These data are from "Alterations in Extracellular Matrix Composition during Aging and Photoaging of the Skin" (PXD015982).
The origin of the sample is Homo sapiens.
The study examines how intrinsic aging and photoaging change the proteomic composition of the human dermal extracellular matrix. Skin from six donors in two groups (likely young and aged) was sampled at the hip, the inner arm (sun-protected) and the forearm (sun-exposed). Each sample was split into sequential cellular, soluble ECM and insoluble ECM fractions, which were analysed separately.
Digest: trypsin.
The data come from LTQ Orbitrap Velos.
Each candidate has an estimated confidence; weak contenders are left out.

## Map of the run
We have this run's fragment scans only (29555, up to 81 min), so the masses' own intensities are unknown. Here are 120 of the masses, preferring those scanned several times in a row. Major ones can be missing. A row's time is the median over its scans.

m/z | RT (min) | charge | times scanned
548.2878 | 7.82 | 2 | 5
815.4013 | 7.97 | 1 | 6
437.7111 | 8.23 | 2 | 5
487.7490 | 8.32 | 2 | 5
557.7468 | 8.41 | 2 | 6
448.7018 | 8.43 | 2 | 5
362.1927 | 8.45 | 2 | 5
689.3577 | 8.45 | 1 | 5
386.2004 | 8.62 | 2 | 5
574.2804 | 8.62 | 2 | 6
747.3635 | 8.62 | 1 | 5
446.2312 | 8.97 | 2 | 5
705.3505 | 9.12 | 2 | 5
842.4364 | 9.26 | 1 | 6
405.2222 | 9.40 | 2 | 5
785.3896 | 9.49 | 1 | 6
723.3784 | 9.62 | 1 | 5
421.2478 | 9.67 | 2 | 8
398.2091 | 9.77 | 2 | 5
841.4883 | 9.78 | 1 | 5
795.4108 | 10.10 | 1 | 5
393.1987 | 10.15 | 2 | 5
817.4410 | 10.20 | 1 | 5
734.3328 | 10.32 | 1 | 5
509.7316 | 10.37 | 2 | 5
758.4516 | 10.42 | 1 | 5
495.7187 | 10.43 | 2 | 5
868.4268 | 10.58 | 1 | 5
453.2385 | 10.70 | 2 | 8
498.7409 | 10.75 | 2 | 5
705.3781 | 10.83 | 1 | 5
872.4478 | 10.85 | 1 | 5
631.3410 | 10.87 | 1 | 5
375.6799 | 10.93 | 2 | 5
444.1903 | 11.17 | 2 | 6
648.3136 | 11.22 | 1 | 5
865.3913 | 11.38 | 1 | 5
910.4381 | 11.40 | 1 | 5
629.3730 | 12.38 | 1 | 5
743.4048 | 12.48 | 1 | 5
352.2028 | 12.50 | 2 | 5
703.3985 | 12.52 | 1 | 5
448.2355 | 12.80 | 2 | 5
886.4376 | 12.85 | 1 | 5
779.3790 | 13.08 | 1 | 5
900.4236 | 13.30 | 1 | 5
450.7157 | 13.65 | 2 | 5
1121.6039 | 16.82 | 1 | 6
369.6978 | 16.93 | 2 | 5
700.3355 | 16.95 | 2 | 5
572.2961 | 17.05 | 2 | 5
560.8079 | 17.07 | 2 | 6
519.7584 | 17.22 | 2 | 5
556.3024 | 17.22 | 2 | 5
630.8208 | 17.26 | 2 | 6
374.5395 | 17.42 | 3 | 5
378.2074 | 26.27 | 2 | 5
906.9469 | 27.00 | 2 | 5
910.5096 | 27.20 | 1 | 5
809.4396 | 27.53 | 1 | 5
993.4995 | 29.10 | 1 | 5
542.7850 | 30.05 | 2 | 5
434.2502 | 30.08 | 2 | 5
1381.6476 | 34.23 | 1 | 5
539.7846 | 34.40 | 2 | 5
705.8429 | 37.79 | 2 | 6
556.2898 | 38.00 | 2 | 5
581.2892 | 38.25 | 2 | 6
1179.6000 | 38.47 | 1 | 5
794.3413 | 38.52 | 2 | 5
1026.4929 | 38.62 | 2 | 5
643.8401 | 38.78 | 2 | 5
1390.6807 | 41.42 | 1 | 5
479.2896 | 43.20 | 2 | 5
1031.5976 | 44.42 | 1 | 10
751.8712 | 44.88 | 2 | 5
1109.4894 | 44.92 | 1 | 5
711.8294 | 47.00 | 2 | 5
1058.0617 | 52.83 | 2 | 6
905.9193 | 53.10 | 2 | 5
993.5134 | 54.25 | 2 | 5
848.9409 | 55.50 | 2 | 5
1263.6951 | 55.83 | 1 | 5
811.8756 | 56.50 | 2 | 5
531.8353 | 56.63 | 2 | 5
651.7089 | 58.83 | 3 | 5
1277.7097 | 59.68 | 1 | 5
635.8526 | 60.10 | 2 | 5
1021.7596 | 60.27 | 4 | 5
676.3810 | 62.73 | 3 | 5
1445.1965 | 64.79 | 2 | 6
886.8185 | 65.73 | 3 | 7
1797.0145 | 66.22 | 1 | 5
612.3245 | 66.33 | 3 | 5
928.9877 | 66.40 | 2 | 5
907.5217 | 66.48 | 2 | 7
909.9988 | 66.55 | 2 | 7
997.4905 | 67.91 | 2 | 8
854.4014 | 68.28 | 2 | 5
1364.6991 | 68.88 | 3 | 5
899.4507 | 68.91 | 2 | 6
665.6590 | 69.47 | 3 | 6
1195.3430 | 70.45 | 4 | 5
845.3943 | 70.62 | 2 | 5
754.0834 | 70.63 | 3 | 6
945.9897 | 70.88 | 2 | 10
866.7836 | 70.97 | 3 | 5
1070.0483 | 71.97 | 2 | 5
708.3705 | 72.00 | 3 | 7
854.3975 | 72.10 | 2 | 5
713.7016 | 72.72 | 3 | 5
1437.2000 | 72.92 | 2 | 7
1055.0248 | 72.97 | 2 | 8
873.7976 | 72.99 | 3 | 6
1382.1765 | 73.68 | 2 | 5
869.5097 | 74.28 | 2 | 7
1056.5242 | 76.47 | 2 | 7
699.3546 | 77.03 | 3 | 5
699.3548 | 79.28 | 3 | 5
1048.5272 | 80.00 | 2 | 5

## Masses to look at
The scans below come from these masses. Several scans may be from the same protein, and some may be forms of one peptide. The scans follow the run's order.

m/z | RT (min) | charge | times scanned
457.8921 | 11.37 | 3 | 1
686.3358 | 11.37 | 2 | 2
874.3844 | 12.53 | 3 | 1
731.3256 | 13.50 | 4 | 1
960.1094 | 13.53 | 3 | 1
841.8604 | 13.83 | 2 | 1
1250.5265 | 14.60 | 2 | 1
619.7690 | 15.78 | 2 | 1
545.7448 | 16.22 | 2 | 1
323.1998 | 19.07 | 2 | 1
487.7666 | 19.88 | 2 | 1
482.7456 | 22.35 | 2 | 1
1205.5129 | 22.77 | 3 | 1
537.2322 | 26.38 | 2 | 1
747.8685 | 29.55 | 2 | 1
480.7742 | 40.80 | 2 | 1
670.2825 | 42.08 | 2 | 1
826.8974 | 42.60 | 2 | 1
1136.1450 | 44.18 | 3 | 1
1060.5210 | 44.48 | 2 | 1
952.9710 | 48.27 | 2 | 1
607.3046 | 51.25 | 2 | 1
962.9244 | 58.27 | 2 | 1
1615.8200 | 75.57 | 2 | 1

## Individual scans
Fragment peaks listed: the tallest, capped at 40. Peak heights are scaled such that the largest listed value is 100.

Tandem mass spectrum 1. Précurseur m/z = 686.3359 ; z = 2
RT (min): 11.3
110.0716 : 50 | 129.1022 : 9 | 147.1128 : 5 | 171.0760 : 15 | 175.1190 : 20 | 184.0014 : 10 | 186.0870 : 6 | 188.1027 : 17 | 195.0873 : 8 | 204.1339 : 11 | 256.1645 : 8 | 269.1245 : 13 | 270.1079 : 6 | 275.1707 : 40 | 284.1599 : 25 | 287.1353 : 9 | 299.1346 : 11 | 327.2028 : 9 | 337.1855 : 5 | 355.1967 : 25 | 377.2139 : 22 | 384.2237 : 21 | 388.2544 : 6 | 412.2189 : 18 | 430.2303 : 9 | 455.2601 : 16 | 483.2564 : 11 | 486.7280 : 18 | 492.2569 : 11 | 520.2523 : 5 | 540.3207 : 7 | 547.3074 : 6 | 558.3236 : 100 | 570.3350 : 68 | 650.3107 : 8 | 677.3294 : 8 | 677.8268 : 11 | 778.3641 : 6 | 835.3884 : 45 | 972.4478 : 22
Possible sequences:
1) QGTIHGQTGDTTR (0.99)
From: Filaggrin-2 (FLG2, Q5D862)
Fragment assignments: 110.0716 [H immonium]; 835.3884 [y8]; 972.4478 [y9]; 377.2139 [y3]; 175.1190 [y1]; 486.7280 [y9^2]; 269.1245 [b3-18]; 677.8268 [p-17^2]; 287.1353 [b3]; 650.3107 [y6]; 677.3294 [p-18^2]; 186.0870 [b2]; 778.3641 [y7]; 270.1079 [b3-17]; 520.2523 [b5-17]

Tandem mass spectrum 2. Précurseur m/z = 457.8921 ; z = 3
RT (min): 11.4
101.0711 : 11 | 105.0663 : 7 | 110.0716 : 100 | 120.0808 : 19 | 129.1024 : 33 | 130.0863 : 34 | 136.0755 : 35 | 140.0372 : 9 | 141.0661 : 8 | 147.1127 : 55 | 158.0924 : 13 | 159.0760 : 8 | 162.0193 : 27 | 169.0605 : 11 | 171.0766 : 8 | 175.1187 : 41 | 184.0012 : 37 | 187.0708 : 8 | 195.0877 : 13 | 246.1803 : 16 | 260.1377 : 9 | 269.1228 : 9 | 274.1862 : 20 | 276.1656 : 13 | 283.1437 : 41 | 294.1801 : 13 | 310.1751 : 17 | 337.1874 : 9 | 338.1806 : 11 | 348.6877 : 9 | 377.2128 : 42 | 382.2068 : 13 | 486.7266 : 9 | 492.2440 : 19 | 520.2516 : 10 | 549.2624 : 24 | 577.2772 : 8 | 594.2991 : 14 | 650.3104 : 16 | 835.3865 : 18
Same neutral mass as scan 1, at another charge and at about the same time. Recurring here: that scan's y1, y3, y6, y8 and y9^2.
Possible sequences:
1) QGTIHGQTGDTTR (0.99)
From: Filaggrin-2 (FLG2, Q5D862)
Fragment assignments: 110.0716 [H immonium]; 377.2128 [y3]; 175.1187 [y1]; 549.2624 [y5]; 492.2440 [y4]; 835.3865 [y8]; 650.3104 [y6]; 594.2991 [b6]; 276.1656 [y2]; 195.0877 [int(HG)]; 382.2068 [b4-18]; 158.0924 [a2]; 169.0605 [b2-17]; 101.0711 [a1]; 520.2516 [b5-17]; 269.1228 [b3-18]; 486.7266 [y9^2]; 260.1377 [b5-18^2]; 577.2772 [b6-17]; 159.0760 [int(GT)]; 141.0661 [int(GT-18)]

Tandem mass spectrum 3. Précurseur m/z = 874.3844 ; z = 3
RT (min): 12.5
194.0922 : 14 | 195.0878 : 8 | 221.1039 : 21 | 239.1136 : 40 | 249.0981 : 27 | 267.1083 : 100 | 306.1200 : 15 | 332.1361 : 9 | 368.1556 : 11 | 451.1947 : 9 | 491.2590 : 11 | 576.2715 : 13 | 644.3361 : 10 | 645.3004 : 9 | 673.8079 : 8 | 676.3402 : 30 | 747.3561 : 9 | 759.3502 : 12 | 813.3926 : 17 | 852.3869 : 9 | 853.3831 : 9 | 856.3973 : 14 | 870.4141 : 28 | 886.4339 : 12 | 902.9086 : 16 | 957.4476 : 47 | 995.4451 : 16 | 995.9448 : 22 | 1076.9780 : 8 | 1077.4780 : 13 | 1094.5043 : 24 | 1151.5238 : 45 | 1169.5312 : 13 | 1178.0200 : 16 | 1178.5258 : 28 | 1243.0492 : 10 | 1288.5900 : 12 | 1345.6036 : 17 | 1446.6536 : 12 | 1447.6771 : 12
Possible sequences:
1) HETTYGQTGEATGHGHSGHGQSTQR (0.99)
From: Filaggrin-2 (FLG2, Q5D862)
Fragment assignments: 267.1083 [b2]; 957.4476 [y9]; 1151.5238 [y11]; 239.1136 [a2]; 676.3402 [y6]; 1178.5258 [y23^2 13C]; 870.4141 [y8]; 249.0981 [b2-18]; 1094.5043 [y10]; 995.9448 [y20^2 13C]; 1345.6036 [y13]; 813.3926 [y7]; 995.4451 [y20^2]; 1178.0200 [y23^2]; 902.9086 [y18^2]; 576.2715 [y11^2]; 1077.4780 [y10-17]; 759.3502 [y15^2]; 1288.5900 [y12]; 1446.6536 [y14]; 491.2590 [y4]; 368.1556 [b3]; 451.1947 [b4-18]; 853.3831 [y8-17]; 852.3869 [y17^2]; 195.0878 [int(GH)]; 1076.9780 [y21^2]

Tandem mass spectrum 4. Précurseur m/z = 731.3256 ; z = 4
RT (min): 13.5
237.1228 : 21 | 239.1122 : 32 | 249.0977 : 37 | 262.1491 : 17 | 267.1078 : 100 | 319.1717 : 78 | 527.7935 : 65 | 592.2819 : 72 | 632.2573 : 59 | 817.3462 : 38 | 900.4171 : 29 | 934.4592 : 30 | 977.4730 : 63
Possible sequences:
1) HETTYGQTGEATGHGHSGHGQSTQ(deam)RGSR (0.25)
2) HETTYGQTGEATGHGHSGHGQ(deam)STQRGSR (0.25)
From: Filaggrin-2 (FLG2, Q5D862), if the peptide is right
Fragment assignments for the first candidate: 267.1078 [b2]; 319.1717 [y3]; 977.4730 [y9]; 817.3462 [b7]; 249.0977 [b2-18]; 239.1122 [a2]; 262.1491 [y2]

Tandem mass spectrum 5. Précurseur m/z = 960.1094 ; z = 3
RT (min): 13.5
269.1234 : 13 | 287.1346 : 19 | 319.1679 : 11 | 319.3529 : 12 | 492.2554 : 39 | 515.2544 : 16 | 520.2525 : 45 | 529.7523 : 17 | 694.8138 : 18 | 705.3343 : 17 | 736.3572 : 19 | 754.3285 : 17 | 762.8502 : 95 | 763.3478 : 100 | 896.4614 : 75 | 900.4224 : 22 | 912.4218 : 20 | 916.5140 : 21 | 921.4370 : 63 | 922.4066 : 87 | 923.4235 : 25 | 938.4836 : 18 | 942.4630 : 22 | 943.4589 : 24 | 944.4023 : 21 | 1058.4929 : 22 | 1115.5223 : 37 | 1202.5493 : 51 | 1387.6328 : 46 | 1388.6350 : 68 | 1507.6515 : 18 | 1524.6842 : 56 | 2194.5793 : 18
Possible sequences:
1) QGTIHGQ(deam)TGDTTRHGQSGHGQSTQTGSR (0.65)
2) QGTIHGQTGDTTRHGQ(deam)SGHGQSTQTGSR (0.15)
3) Q(deam)GTIHGQTGDTTRHGQSGHGQSTQTGSR (0.05)
4) QGTIHGQTGDTTRHGQSGHGQSTQTGSR at M+1 (0.05)
From: Filaggrin-2 (FLG2, Q5D862)
Fragment assignments for the first candidate: 763.3478 [y15^2 13C]; 762.8502 [y15^2]; 1388.6350 [y14 13C]; 921.4370 [y9]; 1524.6842 [y15]; 1202.5493 [y12]; 1387.6328 [y14]; 520.2525 [b5-17]; 1115.5223 [y11]; 1058.4929 [y10]; 736.3572 [y7]; 287.1346 [b3]; 1507.6515 [y15-17]; 754.3285 [y15-17^2]; 705.3343 [b7-18]; 529.7523 [y10^2]; 269.1234 [b3-18]; 319.1679 [y3]

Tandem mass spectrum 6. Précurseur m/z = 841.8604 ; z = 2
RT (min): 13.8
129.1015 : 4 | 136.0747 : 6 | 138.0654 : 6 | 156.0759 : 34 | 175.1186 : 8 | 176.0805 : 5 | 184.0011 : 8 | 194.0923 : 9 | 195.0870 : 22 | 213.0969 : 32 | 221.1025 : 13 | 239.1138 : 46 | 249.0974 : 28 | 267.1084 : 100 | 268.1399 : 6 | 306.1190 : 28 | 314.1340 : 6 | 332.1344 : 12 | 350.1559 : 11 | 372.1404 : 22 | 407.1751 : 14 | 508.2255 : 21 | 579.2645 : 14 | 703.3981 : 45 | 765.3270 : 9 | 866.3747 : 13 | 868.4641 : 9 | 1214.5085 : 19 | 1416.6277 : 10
Compared with scan 3, the neutral mass is about 938.43 Da lighter. Recurring here: scan 3's b2. Moved by the same mass: scan 3's y10 to 156.0759 (y1 here), y11 to 213.0969 (y2 here), y12 to 350.1559 (y3 here), y13 to 407.1751 (y4 here), y14 to 508.2255 (y5 here).
Possible sequences:
1) HETTYGQTGEATGHGH (0.99)
From: Filaggrin-2 (FLG2, Q5D862)
Fragment assignments: 267.1084 [b2]; 239.1138 [a2]; 156.0759 [y1]; 213.0969 [y2]; 249.0974 [b2-18]; 195.0870 [y2-18]; 508.2255 [y5]; 1214.5085 [y12]; 407.1751 [y4]; 579.2645 [y6]; 866.3747 [y9]; 350.1559 [y3]; 1416.6277 [y14]; 765.3270 [y8]; 136.0747 [Y immonium]; 138.0654 [y1-18]

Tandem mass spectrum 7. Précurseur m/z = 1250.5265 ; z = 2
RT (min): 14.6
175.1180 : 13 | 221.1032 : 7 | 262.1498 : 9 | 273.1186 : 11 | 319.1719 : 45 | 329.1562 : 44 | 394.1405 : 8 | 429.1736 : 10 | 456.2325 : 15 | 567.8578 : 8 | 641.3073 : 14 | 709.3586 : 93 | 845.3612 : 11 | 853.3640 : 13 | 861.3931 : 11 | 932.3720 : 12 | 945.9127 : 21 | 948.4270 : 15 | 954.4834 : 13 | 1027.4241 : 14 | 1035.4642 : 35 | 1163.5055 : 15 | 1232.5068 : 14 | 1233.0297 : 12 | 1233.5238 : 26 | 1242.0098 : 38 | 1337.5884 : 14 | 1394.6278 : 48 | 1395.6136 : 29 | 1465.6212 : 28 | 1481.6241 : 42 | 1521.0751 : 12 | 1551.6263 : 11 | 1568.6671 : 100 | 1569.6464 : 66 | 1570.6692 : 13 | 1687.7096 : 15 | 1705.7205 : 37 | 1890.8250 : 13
Possible sequences:
1) SGQSSYGQHSSGSSQSSGYGQHGSR (0.99)
From: Filaggrin-2 (FLG2, Q5D862)
Fragment assignments: 1568.6671 [y16]; 1394.6278 [y14]; 319.1719 [y3]; 1481.6241 [y15]; 1242.0098 [p-17^2]; 1705.7205 [y17]; 1035.4642 [y10]; 1465.6212 [b15]; 1233.5238 [y12-17]; 945.9127 [y19^2]; 948.4270 [y9]; 456.2325 [y4]; 1163.5055 [y11]; 1687.7096 [y17-18]; 641.3073 [y6]; 1232.5068 [b13-18]; 1027.4241 [y20^2]; 1337.5884 [y13]; 853.3640 [y17^2]; 1890.8250 [y19]; 175.1180 [y1]; 932.3720 [b9]; 1551.6263 [y16-17]; 273.1186 [b3]; 861.3931 [y8]; 429.1736 [b5-18]; 262.1498 [y2]

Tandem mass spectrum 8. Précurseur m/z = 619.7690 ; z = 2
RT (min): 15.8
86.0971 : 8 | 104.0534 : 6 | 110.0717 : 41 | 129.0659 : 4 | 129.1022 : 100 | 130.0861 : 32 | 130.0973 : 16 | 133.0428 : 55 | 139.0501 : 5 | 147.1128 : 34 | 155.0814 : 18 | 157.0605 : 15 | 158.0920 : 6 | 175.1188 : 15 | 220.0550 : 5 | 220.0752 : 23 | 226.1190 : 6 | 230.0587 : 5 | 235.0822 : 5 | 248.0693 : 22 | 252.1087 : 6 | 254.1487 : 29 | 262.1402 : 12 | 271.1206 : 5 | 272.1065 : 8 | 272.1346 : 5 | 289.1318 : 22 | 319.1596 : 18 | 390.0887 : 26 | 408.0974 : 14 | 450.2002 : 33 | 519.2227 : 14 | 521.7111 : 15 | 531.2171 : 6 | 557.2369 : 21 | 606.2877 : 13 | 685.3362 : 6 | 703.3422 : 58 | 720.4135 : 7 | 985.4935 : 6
Possible sequences:
1) C(cam)SC(cam)KPGVMGDK (0.99)
From: Laminin subunit gamma-1 (LAMC1, P11047)
Fragment assignments: 129.1022 [y1-18]; 703.3422 [y7]; 133.0428 [a1]; 147.1128 [y1]; 450.2002 [y4]; 130.0861 [y1-17]; 254.1487 [int(PGV)]; 390.0887 [b3-18]; 220.0752 [a2]; 289.1318 [int(C(cam)K)]; 248.0693 [b2]; 557.2369 [int(PGVMGD)]; 319.1596 [y3]; 155.0814 [int(PG)]; 408.0974 [b3]; 606.2877 [y6]; 262.1402 [y2]; 104.0534 [M immonium]; 685.3362 [y7-18]; 230.0587 [b2-18]

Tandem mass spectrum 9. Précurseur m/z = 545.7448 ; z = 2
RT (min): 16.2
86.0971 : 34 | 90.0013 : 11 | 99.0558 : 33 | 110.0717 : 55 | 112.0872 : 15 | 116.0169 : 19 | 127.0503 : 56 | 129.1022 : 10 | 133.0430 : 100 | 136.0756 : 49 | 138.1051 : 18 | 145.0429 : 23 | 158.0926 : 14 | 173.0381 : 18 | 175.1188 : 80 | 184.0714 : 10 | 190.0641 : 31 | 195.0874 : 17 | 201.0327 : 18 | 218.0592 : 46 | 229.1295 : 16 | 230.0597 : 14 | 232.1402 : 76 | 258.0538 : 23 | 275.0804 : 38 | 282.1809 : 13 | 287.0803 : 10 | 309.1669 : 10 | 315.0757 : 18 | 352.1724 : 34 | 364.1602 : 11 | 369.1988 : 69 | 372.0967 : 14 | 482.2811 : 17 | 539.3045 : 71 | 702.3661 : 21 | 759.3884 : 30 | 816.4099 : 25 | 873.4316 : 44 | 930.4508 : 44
Possible sequences:
1) C(cam)GGGGYGIHGR (0.99)
From: Keratin, type II cytoskeletal 1b (KRT77, Q7Z794) (or a close relative)
Fragment assignments: 133.0430 [a1]; 175.1188 [y1]; 232.1402 [y2]; 539.3045 [y5]; 369.1988 [y3]; 110.0717 [H immonium]; 136.0756 [Y immonium]; 218.0592 [b2]; 873.4316 [y9]; 930.4508 [y10]; 275.0804 [b3]; 86.0971 [L/I immonium]; 352.1724 [y3-17]; 190.0641 [a2]; 759.3884 [y7]; 816.4099 [y8]; 702.3661 [y6]; 482.2811 [y4]; 195.0874 [int(HG)]; 112.0872 [R-17 immonium]; 158.0926 [y1-17]

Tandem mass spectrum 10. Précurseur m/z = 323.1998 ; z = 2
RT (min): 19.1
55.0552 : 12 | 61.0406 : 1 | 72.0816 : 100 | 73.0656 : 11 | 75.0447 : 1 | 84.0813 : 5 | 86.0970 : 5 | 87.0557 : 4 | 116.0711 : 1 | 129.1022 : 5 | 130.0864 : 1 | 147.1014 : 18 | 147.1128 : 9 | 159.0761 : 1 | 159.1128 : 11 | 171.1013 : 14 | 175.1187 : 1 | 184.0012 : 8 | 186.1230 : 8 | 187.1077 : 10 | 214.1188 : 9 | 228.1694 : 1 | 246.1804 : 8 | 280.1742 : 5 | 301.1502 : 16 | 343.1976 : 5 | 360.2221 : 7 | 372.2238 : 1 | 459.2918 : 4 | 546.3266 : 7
Possible sequences:
1) TGAAVVK (0.90)
From: Nuclear pore membrane glycoprotein 210-like (NUP210L, Q5VU65)
Fragment assignments: 72.0816 [V immonium]; 301.1502 [b4]; 147.1128 [y1]; 246.1804 [y2]; 129.1022 [y1-18]; 84.0813 [K-17 immonium]; 130.0864 [y1-17]; 159.0761 [b2]; 228.1694 [y2-18]

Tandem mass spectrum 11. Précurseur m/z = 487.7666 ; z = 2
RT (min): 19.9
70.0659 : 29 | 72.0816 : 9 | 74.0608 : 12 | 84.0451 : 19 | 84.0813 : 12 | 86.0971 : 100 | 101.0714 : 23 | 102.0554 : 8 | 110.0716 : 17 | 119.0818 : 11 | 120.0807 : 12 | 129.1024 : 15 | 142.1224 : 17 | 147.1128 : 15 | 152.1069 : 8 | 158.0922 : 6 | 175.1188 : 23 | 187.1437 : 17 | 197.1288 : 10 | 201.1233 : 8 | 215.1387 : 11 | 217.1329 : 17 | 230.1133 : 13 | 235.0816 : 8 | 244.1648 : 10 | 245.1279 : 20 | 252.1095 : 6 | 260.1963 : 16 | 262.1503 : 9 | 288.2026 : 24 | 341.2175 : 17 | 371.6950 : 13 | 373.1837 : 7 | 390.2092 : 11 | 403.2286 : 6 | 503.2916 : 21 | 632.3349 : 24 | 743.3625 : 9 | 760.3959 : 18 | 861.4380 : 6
Possible sequences:
1) LTQEIQSR (0.99)
From: Envoplakin (EVPL, Q92817)
Fragment assignments: 86.0971 [L/I immonium]; 632.3349 [y5]; 175.1188 [y1]; 101.0714 [Q immonium]; 503.2916 [y4]; 84.0451 [E-18 immonium]; 760.3959 [y6]; 187.1437 [a2]; 230.1133 [int(TQ)]; 371.6950 [y6-18^2]; 74.0608 [T immonium]; 215.1387 [b2]; 390.2092 [y3]; 197.1288 [b2-18]; 262.1503 [y2]; 743.3625 [y6-17]; 102.0554 [E immonium]; 373.1837 [y3-17]; 861.4380 [y7]; 158.0922 [y1-17]

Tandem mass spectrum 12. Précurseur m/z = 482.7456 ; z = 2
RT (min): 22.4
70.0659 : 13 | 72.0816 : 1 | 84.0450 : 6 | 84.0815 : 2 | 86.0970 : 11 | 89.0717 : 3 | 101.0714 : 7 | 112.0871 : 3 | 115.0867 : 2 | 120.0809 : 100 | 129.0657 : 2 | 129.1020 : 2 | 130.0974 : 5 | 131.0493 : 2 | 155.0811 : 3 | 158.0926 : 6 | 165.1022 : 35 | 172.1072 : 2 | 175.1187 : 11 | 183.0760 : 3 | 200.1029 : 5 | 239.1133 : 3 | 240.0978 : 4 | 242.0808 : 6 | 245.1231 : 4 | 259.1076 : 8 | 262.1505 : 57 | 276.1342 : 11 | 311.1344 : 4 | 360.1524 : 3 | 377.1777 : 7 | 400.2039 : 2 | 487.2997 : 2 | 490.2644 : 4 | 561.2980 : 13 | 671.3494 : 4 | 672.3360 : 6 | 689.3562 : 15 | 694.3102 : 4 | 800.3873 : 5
Possible sequences:
1) FQQAIDSR (0.99)
From: Caspase-14 (CASP14, P31944)
Fragment assignments: 120.0809 [F immonium]; 262.1505 [y2]; 689.3562 [y6]; 561.2980 [y5]; 175.1187 [y1]; 276.1342 [b2]; 86.0970 [L/I immonium]; 259.1076 [b2-17]; 377.1777 [y3]; 101.0714 [Q immonium]; 158.0926 [y1-17]; 84.0450 [Q-17 immonium]; 672.3360 [y6-17]; 200.1029 [int(QA)]; 800.3873 [y7-17]; 671.3494 [y6-18]; 245.1231 [y2-17]; 490.2644 [y4]; 360.1524 [y3-17]; 112.0871 [R-17 immonium]; 400.2039 [y7-18^2]; 172.1072 [int(QA-28)]

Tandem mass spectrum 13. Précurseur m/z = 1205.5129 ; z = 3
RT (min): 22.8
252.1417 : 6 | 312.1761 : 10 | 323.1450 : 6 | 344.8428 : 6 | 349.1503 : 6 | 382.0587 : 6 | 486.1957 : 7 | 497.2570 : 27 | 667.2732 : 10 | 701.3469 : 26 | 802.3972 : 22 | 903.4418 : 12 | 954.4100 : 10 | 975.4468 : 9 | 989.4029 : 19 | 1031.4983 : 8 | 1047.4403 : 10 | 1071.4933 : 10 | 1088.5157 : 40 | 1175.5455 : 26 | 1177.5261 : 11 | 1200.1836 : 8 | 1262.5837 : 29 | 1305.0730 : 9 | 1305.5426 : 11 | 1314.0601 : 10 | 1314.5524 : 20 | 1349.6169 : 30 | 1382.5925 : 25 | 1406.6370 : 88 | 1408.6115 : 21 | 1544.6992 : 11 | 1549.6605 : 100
Possible sequences:
1) SSQSNYGQHGSGSSQSSGYGQHGSSSGQTTGFGQHR (0.90)
From: Filaggrin-2 (FLG2, Q5D862)
Fragment assignments: 1406.6370 [y14]; 1088.5157 [y10]; 1349.6169 [y13]; 1262.5837 [y12]; 497.2570 [y4]; 1175.5455 [y11]; 701.3469 [y6]; 802.3972 [y7]; 989.4029 [b9]; 903.4418 [y8]; 667.2732 [b6]; 312.1761 [y2]; 1071.4933 [y10-17]; 1031.4983 [y9]; 486.1957 [b5-18]; 323.1450 [int(GQH)]; 349.1503 [int(YGQ)]

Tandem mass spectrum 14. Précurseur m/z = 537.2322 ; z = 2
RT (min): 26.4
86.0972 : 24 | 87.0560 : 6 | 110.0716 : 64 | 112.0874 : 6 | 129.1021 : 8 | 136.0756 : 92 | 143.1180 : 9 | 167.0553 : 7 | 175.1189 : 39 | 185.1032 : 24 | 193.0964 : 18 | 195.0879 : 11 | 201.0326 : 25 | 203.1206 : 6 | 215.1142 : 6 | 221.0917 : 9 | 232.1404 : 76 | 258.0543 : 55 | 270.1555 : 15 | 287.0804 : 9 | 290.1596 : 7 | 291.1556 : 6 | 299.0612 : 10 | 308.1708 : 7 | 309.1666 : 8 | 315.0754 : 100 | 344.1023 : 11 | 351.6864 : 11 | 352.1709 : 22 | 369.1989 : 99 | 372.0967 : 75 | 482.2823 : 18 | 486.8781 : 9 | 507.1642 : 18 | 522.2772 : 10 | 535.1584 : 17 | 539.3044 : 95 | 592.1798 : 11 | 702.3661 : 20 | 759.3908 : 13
Relative to scan 9, this peptide measures about 17.03 Da lighter. Recurring here: scan 9's y1, y2, y3, y4, y5, y6 and y7. Shifted by that mass: scan 9's b2 to 201.0326, b3 to 258.0543.
Possible sequences:
1) C(pyrocam)GGGGYGIHGR (0.75)
From: Keratin, type II cytoskeletal 1b (KRT77, Q7Z794) (or a close relative), if the peptide is right
Fragment assignments: 315.0754 [b4]; 369.1989 [y3]; 539.3044 [y5]; 136.0756 [Y immonium]; 232.1404 [y2]; 372.0967 [b5]; 110.0716 [H immonium]; 258.0543 [b3]; 175.1189 [y1]; 201.0326 [b2]; 86.0972 [L/I immonium]; 352.1709 [y3-17]; 702.3661 [y6]; 507.1642 [a6]; 482.2823 [y4]; 193.0964 [int(GY-28)]; 535.1584 [b6]; 270.1555 [y5^2]; 759.3908 [y7]; 195.0879 [int(HG)]; 344.1023 [a5]; 592.1798 [b7]; 351.6864 [y6^2]; 522.2772 [y5-17]; 221.0917 [int(GY)]; 287.0804 [a4]; 308.1708 [int(GIH)]; 215.1142 [y2-17]; 112.0874 [R-17 immonium]

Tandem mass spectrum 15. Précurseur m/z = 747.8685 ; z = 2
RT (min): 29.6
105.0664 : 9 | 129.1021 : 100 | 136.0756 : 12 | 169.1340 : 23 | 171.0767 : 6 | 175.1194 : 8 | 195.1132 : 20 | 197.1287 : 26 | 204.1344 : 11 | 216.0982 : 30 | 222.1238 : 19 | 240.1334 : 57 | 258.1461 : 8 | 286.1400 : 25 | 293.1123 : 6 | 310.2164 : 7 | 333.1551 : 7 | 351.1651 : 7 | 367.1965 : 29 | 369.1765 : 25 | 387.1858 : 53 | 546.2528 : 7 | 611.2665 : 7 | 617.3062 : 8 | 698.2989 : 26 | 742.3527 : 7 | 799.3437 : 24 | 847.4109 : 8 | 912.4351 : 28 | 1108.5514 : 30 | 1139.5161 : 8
Possible sequences:
1) EKEPVLTSEDYGK (0.99)
From: Spectrin alpha chain, erythrocytic 1 (SPTA1, P02549)
Fragment assignments: 129.1021 [y1-18]; 240.1334 [b2-18]; 387.1858 [b3]; 1108.5514 [y10]; 367.1965 [y3]; 912.4351 [y8]; 698.2989 [y6]; 197.1287 [int(PV)]; 369.1765 [b3-18]; 799.3437 [y7]; 169.1340 [int(PV-28)]; 136.0756 [Y immonium]; 204.1344 [y2]; 258.1461 [b2]; 611.2665 [y5]

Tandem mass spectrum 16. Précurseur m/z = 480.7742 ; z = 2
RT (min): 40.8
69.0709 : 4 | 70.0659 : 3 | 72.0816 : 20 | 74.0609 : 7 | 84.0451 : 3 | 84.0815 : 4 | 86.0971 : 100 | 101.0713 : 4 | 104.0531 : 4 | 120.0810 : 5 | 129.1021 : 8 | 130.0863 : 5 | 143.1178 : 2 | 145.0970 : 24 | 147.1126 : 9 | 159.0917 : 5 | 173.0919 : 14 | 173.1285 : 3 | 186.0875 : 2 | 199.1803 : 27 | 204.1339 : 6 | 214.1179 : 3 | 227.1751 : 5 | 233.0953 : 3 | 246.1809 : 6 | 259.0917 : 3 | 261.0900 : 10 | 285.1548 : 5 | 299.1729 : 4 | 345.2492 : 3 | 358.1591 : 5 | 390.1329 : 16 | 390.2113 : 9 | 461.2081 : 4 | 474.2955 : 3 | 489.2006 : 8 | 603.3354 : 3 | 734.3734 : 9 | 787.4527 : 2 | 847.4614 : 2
Possible sequences:
1) IIMEEVVK (0.99)
From: Envoplakin (EVPL, Q92817)
Fragment assignments: 86.0971 [L/I immonium]; 199.1803 [a2]; 72.0816 [V immonium]; 390.1329 [int(MEE)]; 261.0900 [int(ME)]; 734.3734 [y6]; 147.1126 [y1]; 129.1021 [y1-18]; 489.2006 [int(MEEV)]; 246.1809 [y2]; 227.1751 [b2]; 358.1591 [int(EEV)]; 130.0863 [y1-17]; 84.0815 [K-17 immonium]; 104.0531 [M immonium]; 345.2492 [y3]; 259.0917 [int(EE)]; 474.2955 [y4]; 233.0953 [int(ME-28)]; 84.0451 [E-18 immonium]; 603.3354 [y5]; 847.4614 [y7]

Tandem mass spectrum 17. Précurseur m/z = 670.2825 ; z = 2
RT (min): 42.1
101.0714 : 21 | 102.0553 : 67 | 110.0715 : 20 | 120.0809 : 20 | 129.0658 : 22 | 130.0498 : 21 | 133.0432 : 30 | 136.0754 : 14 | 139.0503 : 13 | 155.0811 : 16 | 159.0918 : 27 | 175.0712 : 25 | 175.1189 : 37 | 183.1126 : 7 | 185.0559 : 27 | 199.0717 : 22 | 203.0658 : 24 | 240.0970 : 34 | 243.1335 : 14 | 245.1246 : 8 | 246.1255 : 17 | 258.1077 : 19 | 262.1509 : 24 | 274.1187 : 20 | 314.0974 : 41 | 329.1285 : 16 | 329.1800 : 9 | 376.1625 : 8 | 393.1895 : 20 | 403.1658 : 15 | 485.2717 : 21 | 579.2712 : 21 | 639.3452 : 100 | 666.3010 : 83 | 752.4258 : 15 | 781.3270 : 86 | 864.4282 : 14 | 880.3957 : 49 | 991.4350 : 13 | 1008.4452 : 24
Possible sequences:
1) DSEQVDSWMSR (0.99)
From: Spectrin alpha chain, erythrocytic 1 (SPTA1, P02549)
Fragment assignments: 781.3270 [y6]; 666.3010 [y5]; 102.0553 [E immonium]; 880.3957 [y7]; 314.0974 [b3-18]; 175.1189 [y1]; 240.0970 [int(EQ-18)]; 185.0559 [b2-18]; 159.0918 [W immonium]; 175.0712 [a2]; 1008.4452 [y8]; 262.1509 [y2]; 203.0658 [b2]; 579.2712 [y4]; 101.0714 [Q immonium]; 274.1187 [int(SW)]; 393.1895 [y3]; 258.1077 [int(EQ)]; 246.1255 [int(SW-28)]; 991.4350 [y8-17]; 376.1625 [y3-17]; 245.1246 [y2-17]

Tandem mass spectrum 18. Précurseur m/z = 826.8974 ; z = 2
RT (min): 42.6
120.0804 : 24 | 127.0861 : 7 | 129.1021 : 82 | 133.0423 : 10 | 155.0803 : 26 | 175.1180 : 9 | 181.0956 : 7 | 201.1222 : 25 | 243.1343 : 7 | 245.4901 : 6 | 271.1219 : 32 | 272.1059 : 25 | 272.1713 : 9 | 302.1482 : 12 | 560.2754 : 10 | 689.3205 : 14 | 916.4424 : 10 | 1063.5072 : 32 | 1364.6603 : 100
Possible sequences:
1) C(cam)KPGFFNLESSNPR (0.98)
From: Laminin subunit gamma-1 (LAMC1, P11047)
Fragment assignments: 1364.6603 [y12]; 1063.5072 [y9]; 271.1219 [b2-18]; 155.0803 [int(PG)]; 272.1059 [b2-17]; 120.0804 [F immonium]; 689.3205 [y6]; 302.1482 [int(PGF)]; 916.4424 [y8]; 560.2754 [y5]; 133.0423 [a1]; 272.1713 [y2]; 175.1180 [y1]; 127.0861 [int(PG-28)]; 243.1343 [int(LE)]

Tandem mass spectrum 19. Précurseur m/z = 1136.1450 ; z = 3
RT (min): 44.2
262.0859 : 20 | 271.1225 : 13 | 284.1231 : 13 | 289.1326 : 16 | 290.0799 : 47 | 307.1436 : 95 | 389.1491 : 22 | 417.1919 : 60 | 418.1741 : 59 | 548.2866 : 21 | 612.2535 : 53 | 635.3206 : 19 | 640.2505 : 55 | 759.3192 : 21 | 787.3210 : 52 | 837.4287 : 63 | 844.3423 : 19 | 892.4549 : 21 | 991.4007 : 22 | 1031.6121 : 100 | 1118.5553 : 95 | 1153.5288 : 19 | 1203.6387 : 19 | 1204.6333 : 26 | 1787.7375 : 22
Possible sequences:
1) C(cam)EVNHFGFGPEGC(cam)KPC(cam)DC(cam)HPEGSLSLQC(cam)K (0.90)
From: Laminin subunit gamma-1 (LAMC1, P11047)
Fragment assignments: 307.1436 [y2]; 1118.5553 [y10]; 417.1919 [y3-18]; 418.1741 [y3-17]; 640.2505 [b5]; 612.2535 [a5]; 787.3210 [b6]; 290.0799 [b2]; 389.1491 [b3]; 1787.7375 [y15]; 991.4007 [b8]; 759.3192 [a6]; 548.2866 [y4]; 892.4549 [y8]; 262.0859 [a2]; 635.3206 [y5]; 844.3423 [b7]; 289.1326 [y2-18]; 284.1231 [int(GPE)]

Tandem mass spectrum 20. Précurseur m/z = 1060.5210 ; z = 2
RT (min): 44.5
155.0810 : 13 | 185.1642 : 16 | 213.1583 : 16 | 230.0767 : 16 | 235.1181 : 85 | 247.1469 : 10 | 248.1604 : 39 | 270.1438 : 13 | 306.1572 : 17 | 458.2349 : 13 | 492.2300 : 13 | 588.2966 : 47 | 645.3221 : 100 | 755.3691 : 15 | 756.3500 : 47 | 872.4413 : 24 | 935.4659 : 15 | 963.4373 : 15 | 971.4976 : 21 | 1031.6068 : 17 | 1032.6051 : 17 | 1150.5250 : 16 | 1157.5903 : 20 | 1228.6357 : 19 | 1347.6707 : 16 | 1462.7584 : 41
Possible sequences:
1) LVDNTDPHAWVVQGPGGETK (0.99)
From: Envoplakin (EVPL, Q92817)
Fragment assignments: 645.3221 [y7]; 235.1181 [int(PH)]; 588.2966 [y6]; 756.3500 [y8-17]; 1462.7584 [y14]; 248.1604 [y2]; 872.4413 [y9]; 971.4976 [y10]; 1157.5903 [y11]; 1228.6357 [y12]; 306.1572 [int(PHA)]; 185.1642 [a2]; 230.0767 [int(DN)]; 1347.6707 [b12]; 213.1583 [b2]; 963.4373 [b9]; 755.3691 [b7]; 155.0810 [int(GP)]

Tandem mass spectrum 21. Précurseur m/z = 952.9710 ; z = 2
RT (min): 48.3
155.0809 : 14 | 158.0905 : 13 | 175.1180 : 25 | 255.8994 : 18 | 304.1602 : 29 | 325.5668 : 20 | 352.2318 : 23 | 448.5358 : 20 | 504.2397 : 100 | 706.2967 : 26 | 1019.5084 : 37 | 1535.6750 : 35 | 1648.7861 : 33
Possible sequences:
1) KQIEQMQSLISDAEER (0.90)
From: Keratin, type II cytoskeletal 1b (KRT77, Q7Z794) (or a close relative)
Fragment assignments: 504.2397 [y4]; 1648.7861 [y14]; 304.1602 [y2]; 706.2967 [y6]; 175.1180 [y1]; 352.2318 [b3-18]; 158.0905 [y1-17]

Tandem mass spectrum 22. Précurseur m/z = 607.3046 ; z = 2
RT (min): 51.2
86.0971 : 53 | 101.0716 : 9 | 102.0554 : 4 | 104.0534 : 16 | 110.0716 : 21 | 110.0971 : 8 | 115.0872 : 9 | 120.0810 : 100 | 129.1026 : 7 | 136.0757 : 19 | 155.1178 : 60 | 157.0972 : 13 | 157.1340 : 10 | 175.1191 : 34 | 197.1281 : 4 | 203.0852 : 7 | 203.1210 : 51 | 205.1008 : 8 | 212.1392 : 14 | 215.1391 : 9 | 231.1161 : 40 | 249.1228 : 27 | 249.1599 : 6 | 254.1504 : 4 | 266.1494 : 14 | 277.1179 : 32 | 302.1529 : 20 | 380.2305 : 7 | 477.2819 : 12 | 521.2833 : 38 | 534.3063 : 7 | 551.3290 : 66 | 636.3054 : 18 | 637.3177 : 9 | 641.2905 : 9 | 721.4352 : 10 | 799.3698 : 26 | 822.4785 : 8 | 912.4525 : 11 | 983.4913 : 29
Possible sequences:
1) VMALYDFQAR (0.99)
From: Spectrin alpha chain, erythrocytic 1 (SPTA1, P02549)
Fragment assignments: 120.0810 [F immonium]; 86.0971 [L/I immonium]; 203.1210 [a2]; 231.1161 [b2]; 521.2833 [y4]; 175.1191 [y1]; 983.4913 [y8]; 799.3698 [y6]; 302.1529 [b3]; 136.0757 [Y immonium]; 636.3054 [y5]; 104.0534 [M immonium]; 912.4525 [y7]; 101.0716 [Q immonium]; 203.0852 [int(MA)]

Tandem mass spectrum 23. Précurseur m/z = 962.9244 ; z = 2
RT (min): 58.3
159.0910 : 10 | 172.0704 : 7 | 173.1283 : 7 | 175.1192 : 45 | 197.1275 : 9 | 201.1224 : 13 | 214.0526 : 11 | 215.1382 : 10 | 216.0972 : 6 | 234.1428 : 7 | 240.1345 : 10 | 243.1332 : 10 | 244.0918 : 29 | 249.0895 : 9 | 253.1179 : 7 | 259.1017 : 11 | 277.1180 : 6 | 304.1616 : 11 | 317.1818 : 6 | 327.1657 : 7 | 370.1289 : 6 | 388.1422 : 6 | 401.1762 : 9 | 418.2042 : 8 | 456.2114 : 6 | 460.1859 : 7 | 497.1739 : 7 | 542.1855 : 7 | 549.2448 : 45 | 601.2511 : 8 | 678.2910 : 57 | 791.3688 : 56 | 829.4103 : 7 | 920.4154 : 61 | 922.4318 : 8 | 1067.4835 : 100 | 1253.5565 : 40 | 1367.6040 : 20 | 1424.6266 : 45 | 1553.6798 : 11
Possible sequences:
1) ISGNEGNWFEIEMNER (0.99)
From: Desmoglein-1 (DSG1, Q02413)
Fragment assignments: 1067.4835 [y8]; 920.4154 [y7]; 678.2910 [y5]; 791.3688 [y6]; 175.1192 [y1]; 1424.6266 [y11]; 549.2448 [y4]; 1253.5565 [y9]; 244.0918 [int(NE)]; 1367.6040 [y10]; 201.1224 [b2]; 304.1616 [y2]; 259.1017 [int(SGN)]; 1553.6798 [y12]; 215.1382 [int(EI-28)]; 240.1345 [b3-18]; 159.0910 [W immonium]; 243.1332 [int(EI)]; 401.1762 [y3-17]; 418.2042 [y3]; 173.1283 [a2]; 172.0704 [int(GN)]; 216.0972 [int(NE-28)]; 277.1180 [int(FE)]

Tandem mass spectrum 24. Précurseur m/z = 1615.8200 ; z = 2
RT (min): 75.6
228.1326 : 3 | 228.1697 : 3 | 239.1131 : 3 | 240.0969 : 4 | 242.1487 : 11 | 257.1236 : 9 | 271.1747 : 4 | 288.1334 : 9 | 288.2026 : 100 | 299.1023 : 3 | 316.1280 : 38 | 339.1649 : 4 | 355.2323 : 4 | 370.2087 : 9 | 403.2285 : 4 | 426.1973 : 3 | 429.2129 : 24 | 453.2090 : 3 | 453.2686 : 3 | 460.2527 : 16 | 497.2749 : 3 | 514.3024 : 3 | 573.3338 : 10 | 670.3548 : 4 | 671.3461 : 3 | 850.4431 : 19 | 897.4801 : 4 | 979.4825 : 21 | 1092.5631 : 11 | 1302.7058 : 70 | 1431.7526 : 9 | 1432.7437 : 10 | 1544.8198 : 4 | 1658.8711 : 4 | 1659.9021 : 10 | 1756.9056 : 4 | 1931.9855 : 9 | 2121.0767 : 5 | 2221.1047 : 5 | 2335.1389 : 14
Possible sequences:
1) WELLQQVNTSTGTNNLEPLLENYIGDLR (0.99)
From: Keratin, type II cytoskeletal 1b (KRT77, Q7Z794) (or a close relative)
Fragment assignments: 288.2026 [y2]; 1302.7058 [y11]; 316.1280 [b2]; 429.2129 [b3]; 979.4825 [y8]; 850.4431 [y7]; 460.2527 [y4]; 1092.5631 [y9]; 242.1487 [int(LQ)]; 573.3338 [y5]; 1432.7437 [y12 13C]; 370.2087 [int(LQQ)]; 257.1236 [int(QQ)]; 1431.7526 [y12]; 288.1334 [a2]; 2121.0767 [b19-18]; 355.2323 [int(LLQ)]; 271.1747 [y2-17]; 897.4801 [b7]; 1658.8711 [y14]; 403.2285 [y3]; 1544.8198 [y13]; 670.3548 [b5]; 453.2686 [int(LEPL)]; 228.1326 [int(QV)]

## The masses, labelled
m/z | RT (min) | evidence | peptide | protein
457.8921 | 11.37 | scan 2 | QGTIHGQTGDTTR | FLG2
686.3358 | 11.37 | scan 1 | QGTIHGQTGDTTR | FLG2
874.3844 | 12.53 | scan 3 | HETTYGQTGEATGHGHSGHGQSTQR | FLG2
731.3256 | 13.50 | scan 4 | HETTYGQTGEATGHGHSGHGQSTQ(deam)RGSR (only a guess) | FLG2, if the peptide is right
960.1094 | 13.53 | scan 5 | QGTIHGQ(deam)TGDTTRHGQSGHGQSTQTGSR (uncertain) | FLG2
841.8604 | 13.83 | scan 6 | HETTYGQTGEATGHGH | FLG2
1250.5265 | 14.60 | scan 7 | SGQSSYGQHSSGSSQSSGYGQHGSR | FLG2
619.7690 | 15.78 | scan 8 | C(cam)SC(cam)KPGVMGDK | LAMC1
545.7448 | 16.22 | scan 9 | C(cam)GGGGYGIHGR | KRT77 (or a close relative)
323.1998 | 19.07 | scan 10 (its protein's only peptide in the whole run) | TGAAVVK | NUP210L (rests on one peptide)
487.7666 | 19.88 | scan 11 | LTQEIQSR | EVPL
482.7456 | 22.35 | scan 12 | FQQAIDSR | CASP14
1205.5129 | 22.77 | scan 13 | SSQSNYGQHGSGSSQSSGYGQHGSSSGQTTGFGQHR | FLG2
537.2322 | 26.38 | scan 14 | C(pyrocam)GGGGYGIHGR (uncertain) | KRT77 (or a close relative), if the peptide is right
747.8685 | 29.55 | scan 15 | EKEPVLTSEDYGK | SPTA1
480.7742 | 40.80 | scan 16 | IIMEEVVK | EVPL
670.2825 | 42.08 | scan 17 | DSEQVDSWMSR | SPTA1
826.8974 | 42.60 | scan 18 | C(cam)KPGFFNLESSNPR | LAMC1
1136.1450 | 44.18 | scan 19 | C(cam)EVNHFGFGPEGC(cam)KPC(cam)DC(cam)HPEGSLSLQC(cam)K | LAMC1
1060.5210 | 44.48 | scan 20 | LVDNTDPHAWVVQGPGGETK | EVPL
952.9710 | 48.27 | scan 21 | KQIEQMQSLISDAEER | KRT77 (or a close relative)
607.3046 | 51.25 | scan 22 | VMALYDFQAR | SPTA1
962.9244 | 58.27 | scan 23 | ISGNEGNWFEIEMNER | DSG1
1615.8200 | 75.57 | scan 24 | WELLQQVNTSTGTNNLEPLLENYIGDLR | KRT77 (or a close relative)

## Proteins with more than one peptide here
- Scans 1, 2, 3, 5, 6, 7 and 13: 6 peptides of Filaggrin-2 (FLG2, Q5D862). These scans cover residues 613-637, 994-1029, 1388-1412 and 2144-2171 of its 2391 residues. Scan 4 may belong here too.
- Scans 8, 18 and 19: 3 peptides of Laminin subunit gamma-1 (LAMC1, P11047). These scans cover residues 416-426, 477-490 and 968-996 of its 1609 residues.
- Scans 9, 21 and 24: 3 peptides of Keratin, type II cytoskeletal 1b (KRT77, Q7Z794). These scans cover residues 44-54, 196-223 and 401-416 of its 578 residues. Scan 14 may belong here too.
- Scans 11, 16 and 20: 3 peptides of Envoplakin (EVPL, Q92817). These scans cover residues 439-458, 793-800 and 1460-1467 of its 2033 residues.
- Scans 15, 17 and 22: 3 peptides of Spectrin alpha chain, erythrocytic 1 (SPTA1, P02549). These scans cover residues 282-294, 484-494 and 982-991 of its 2419 residues.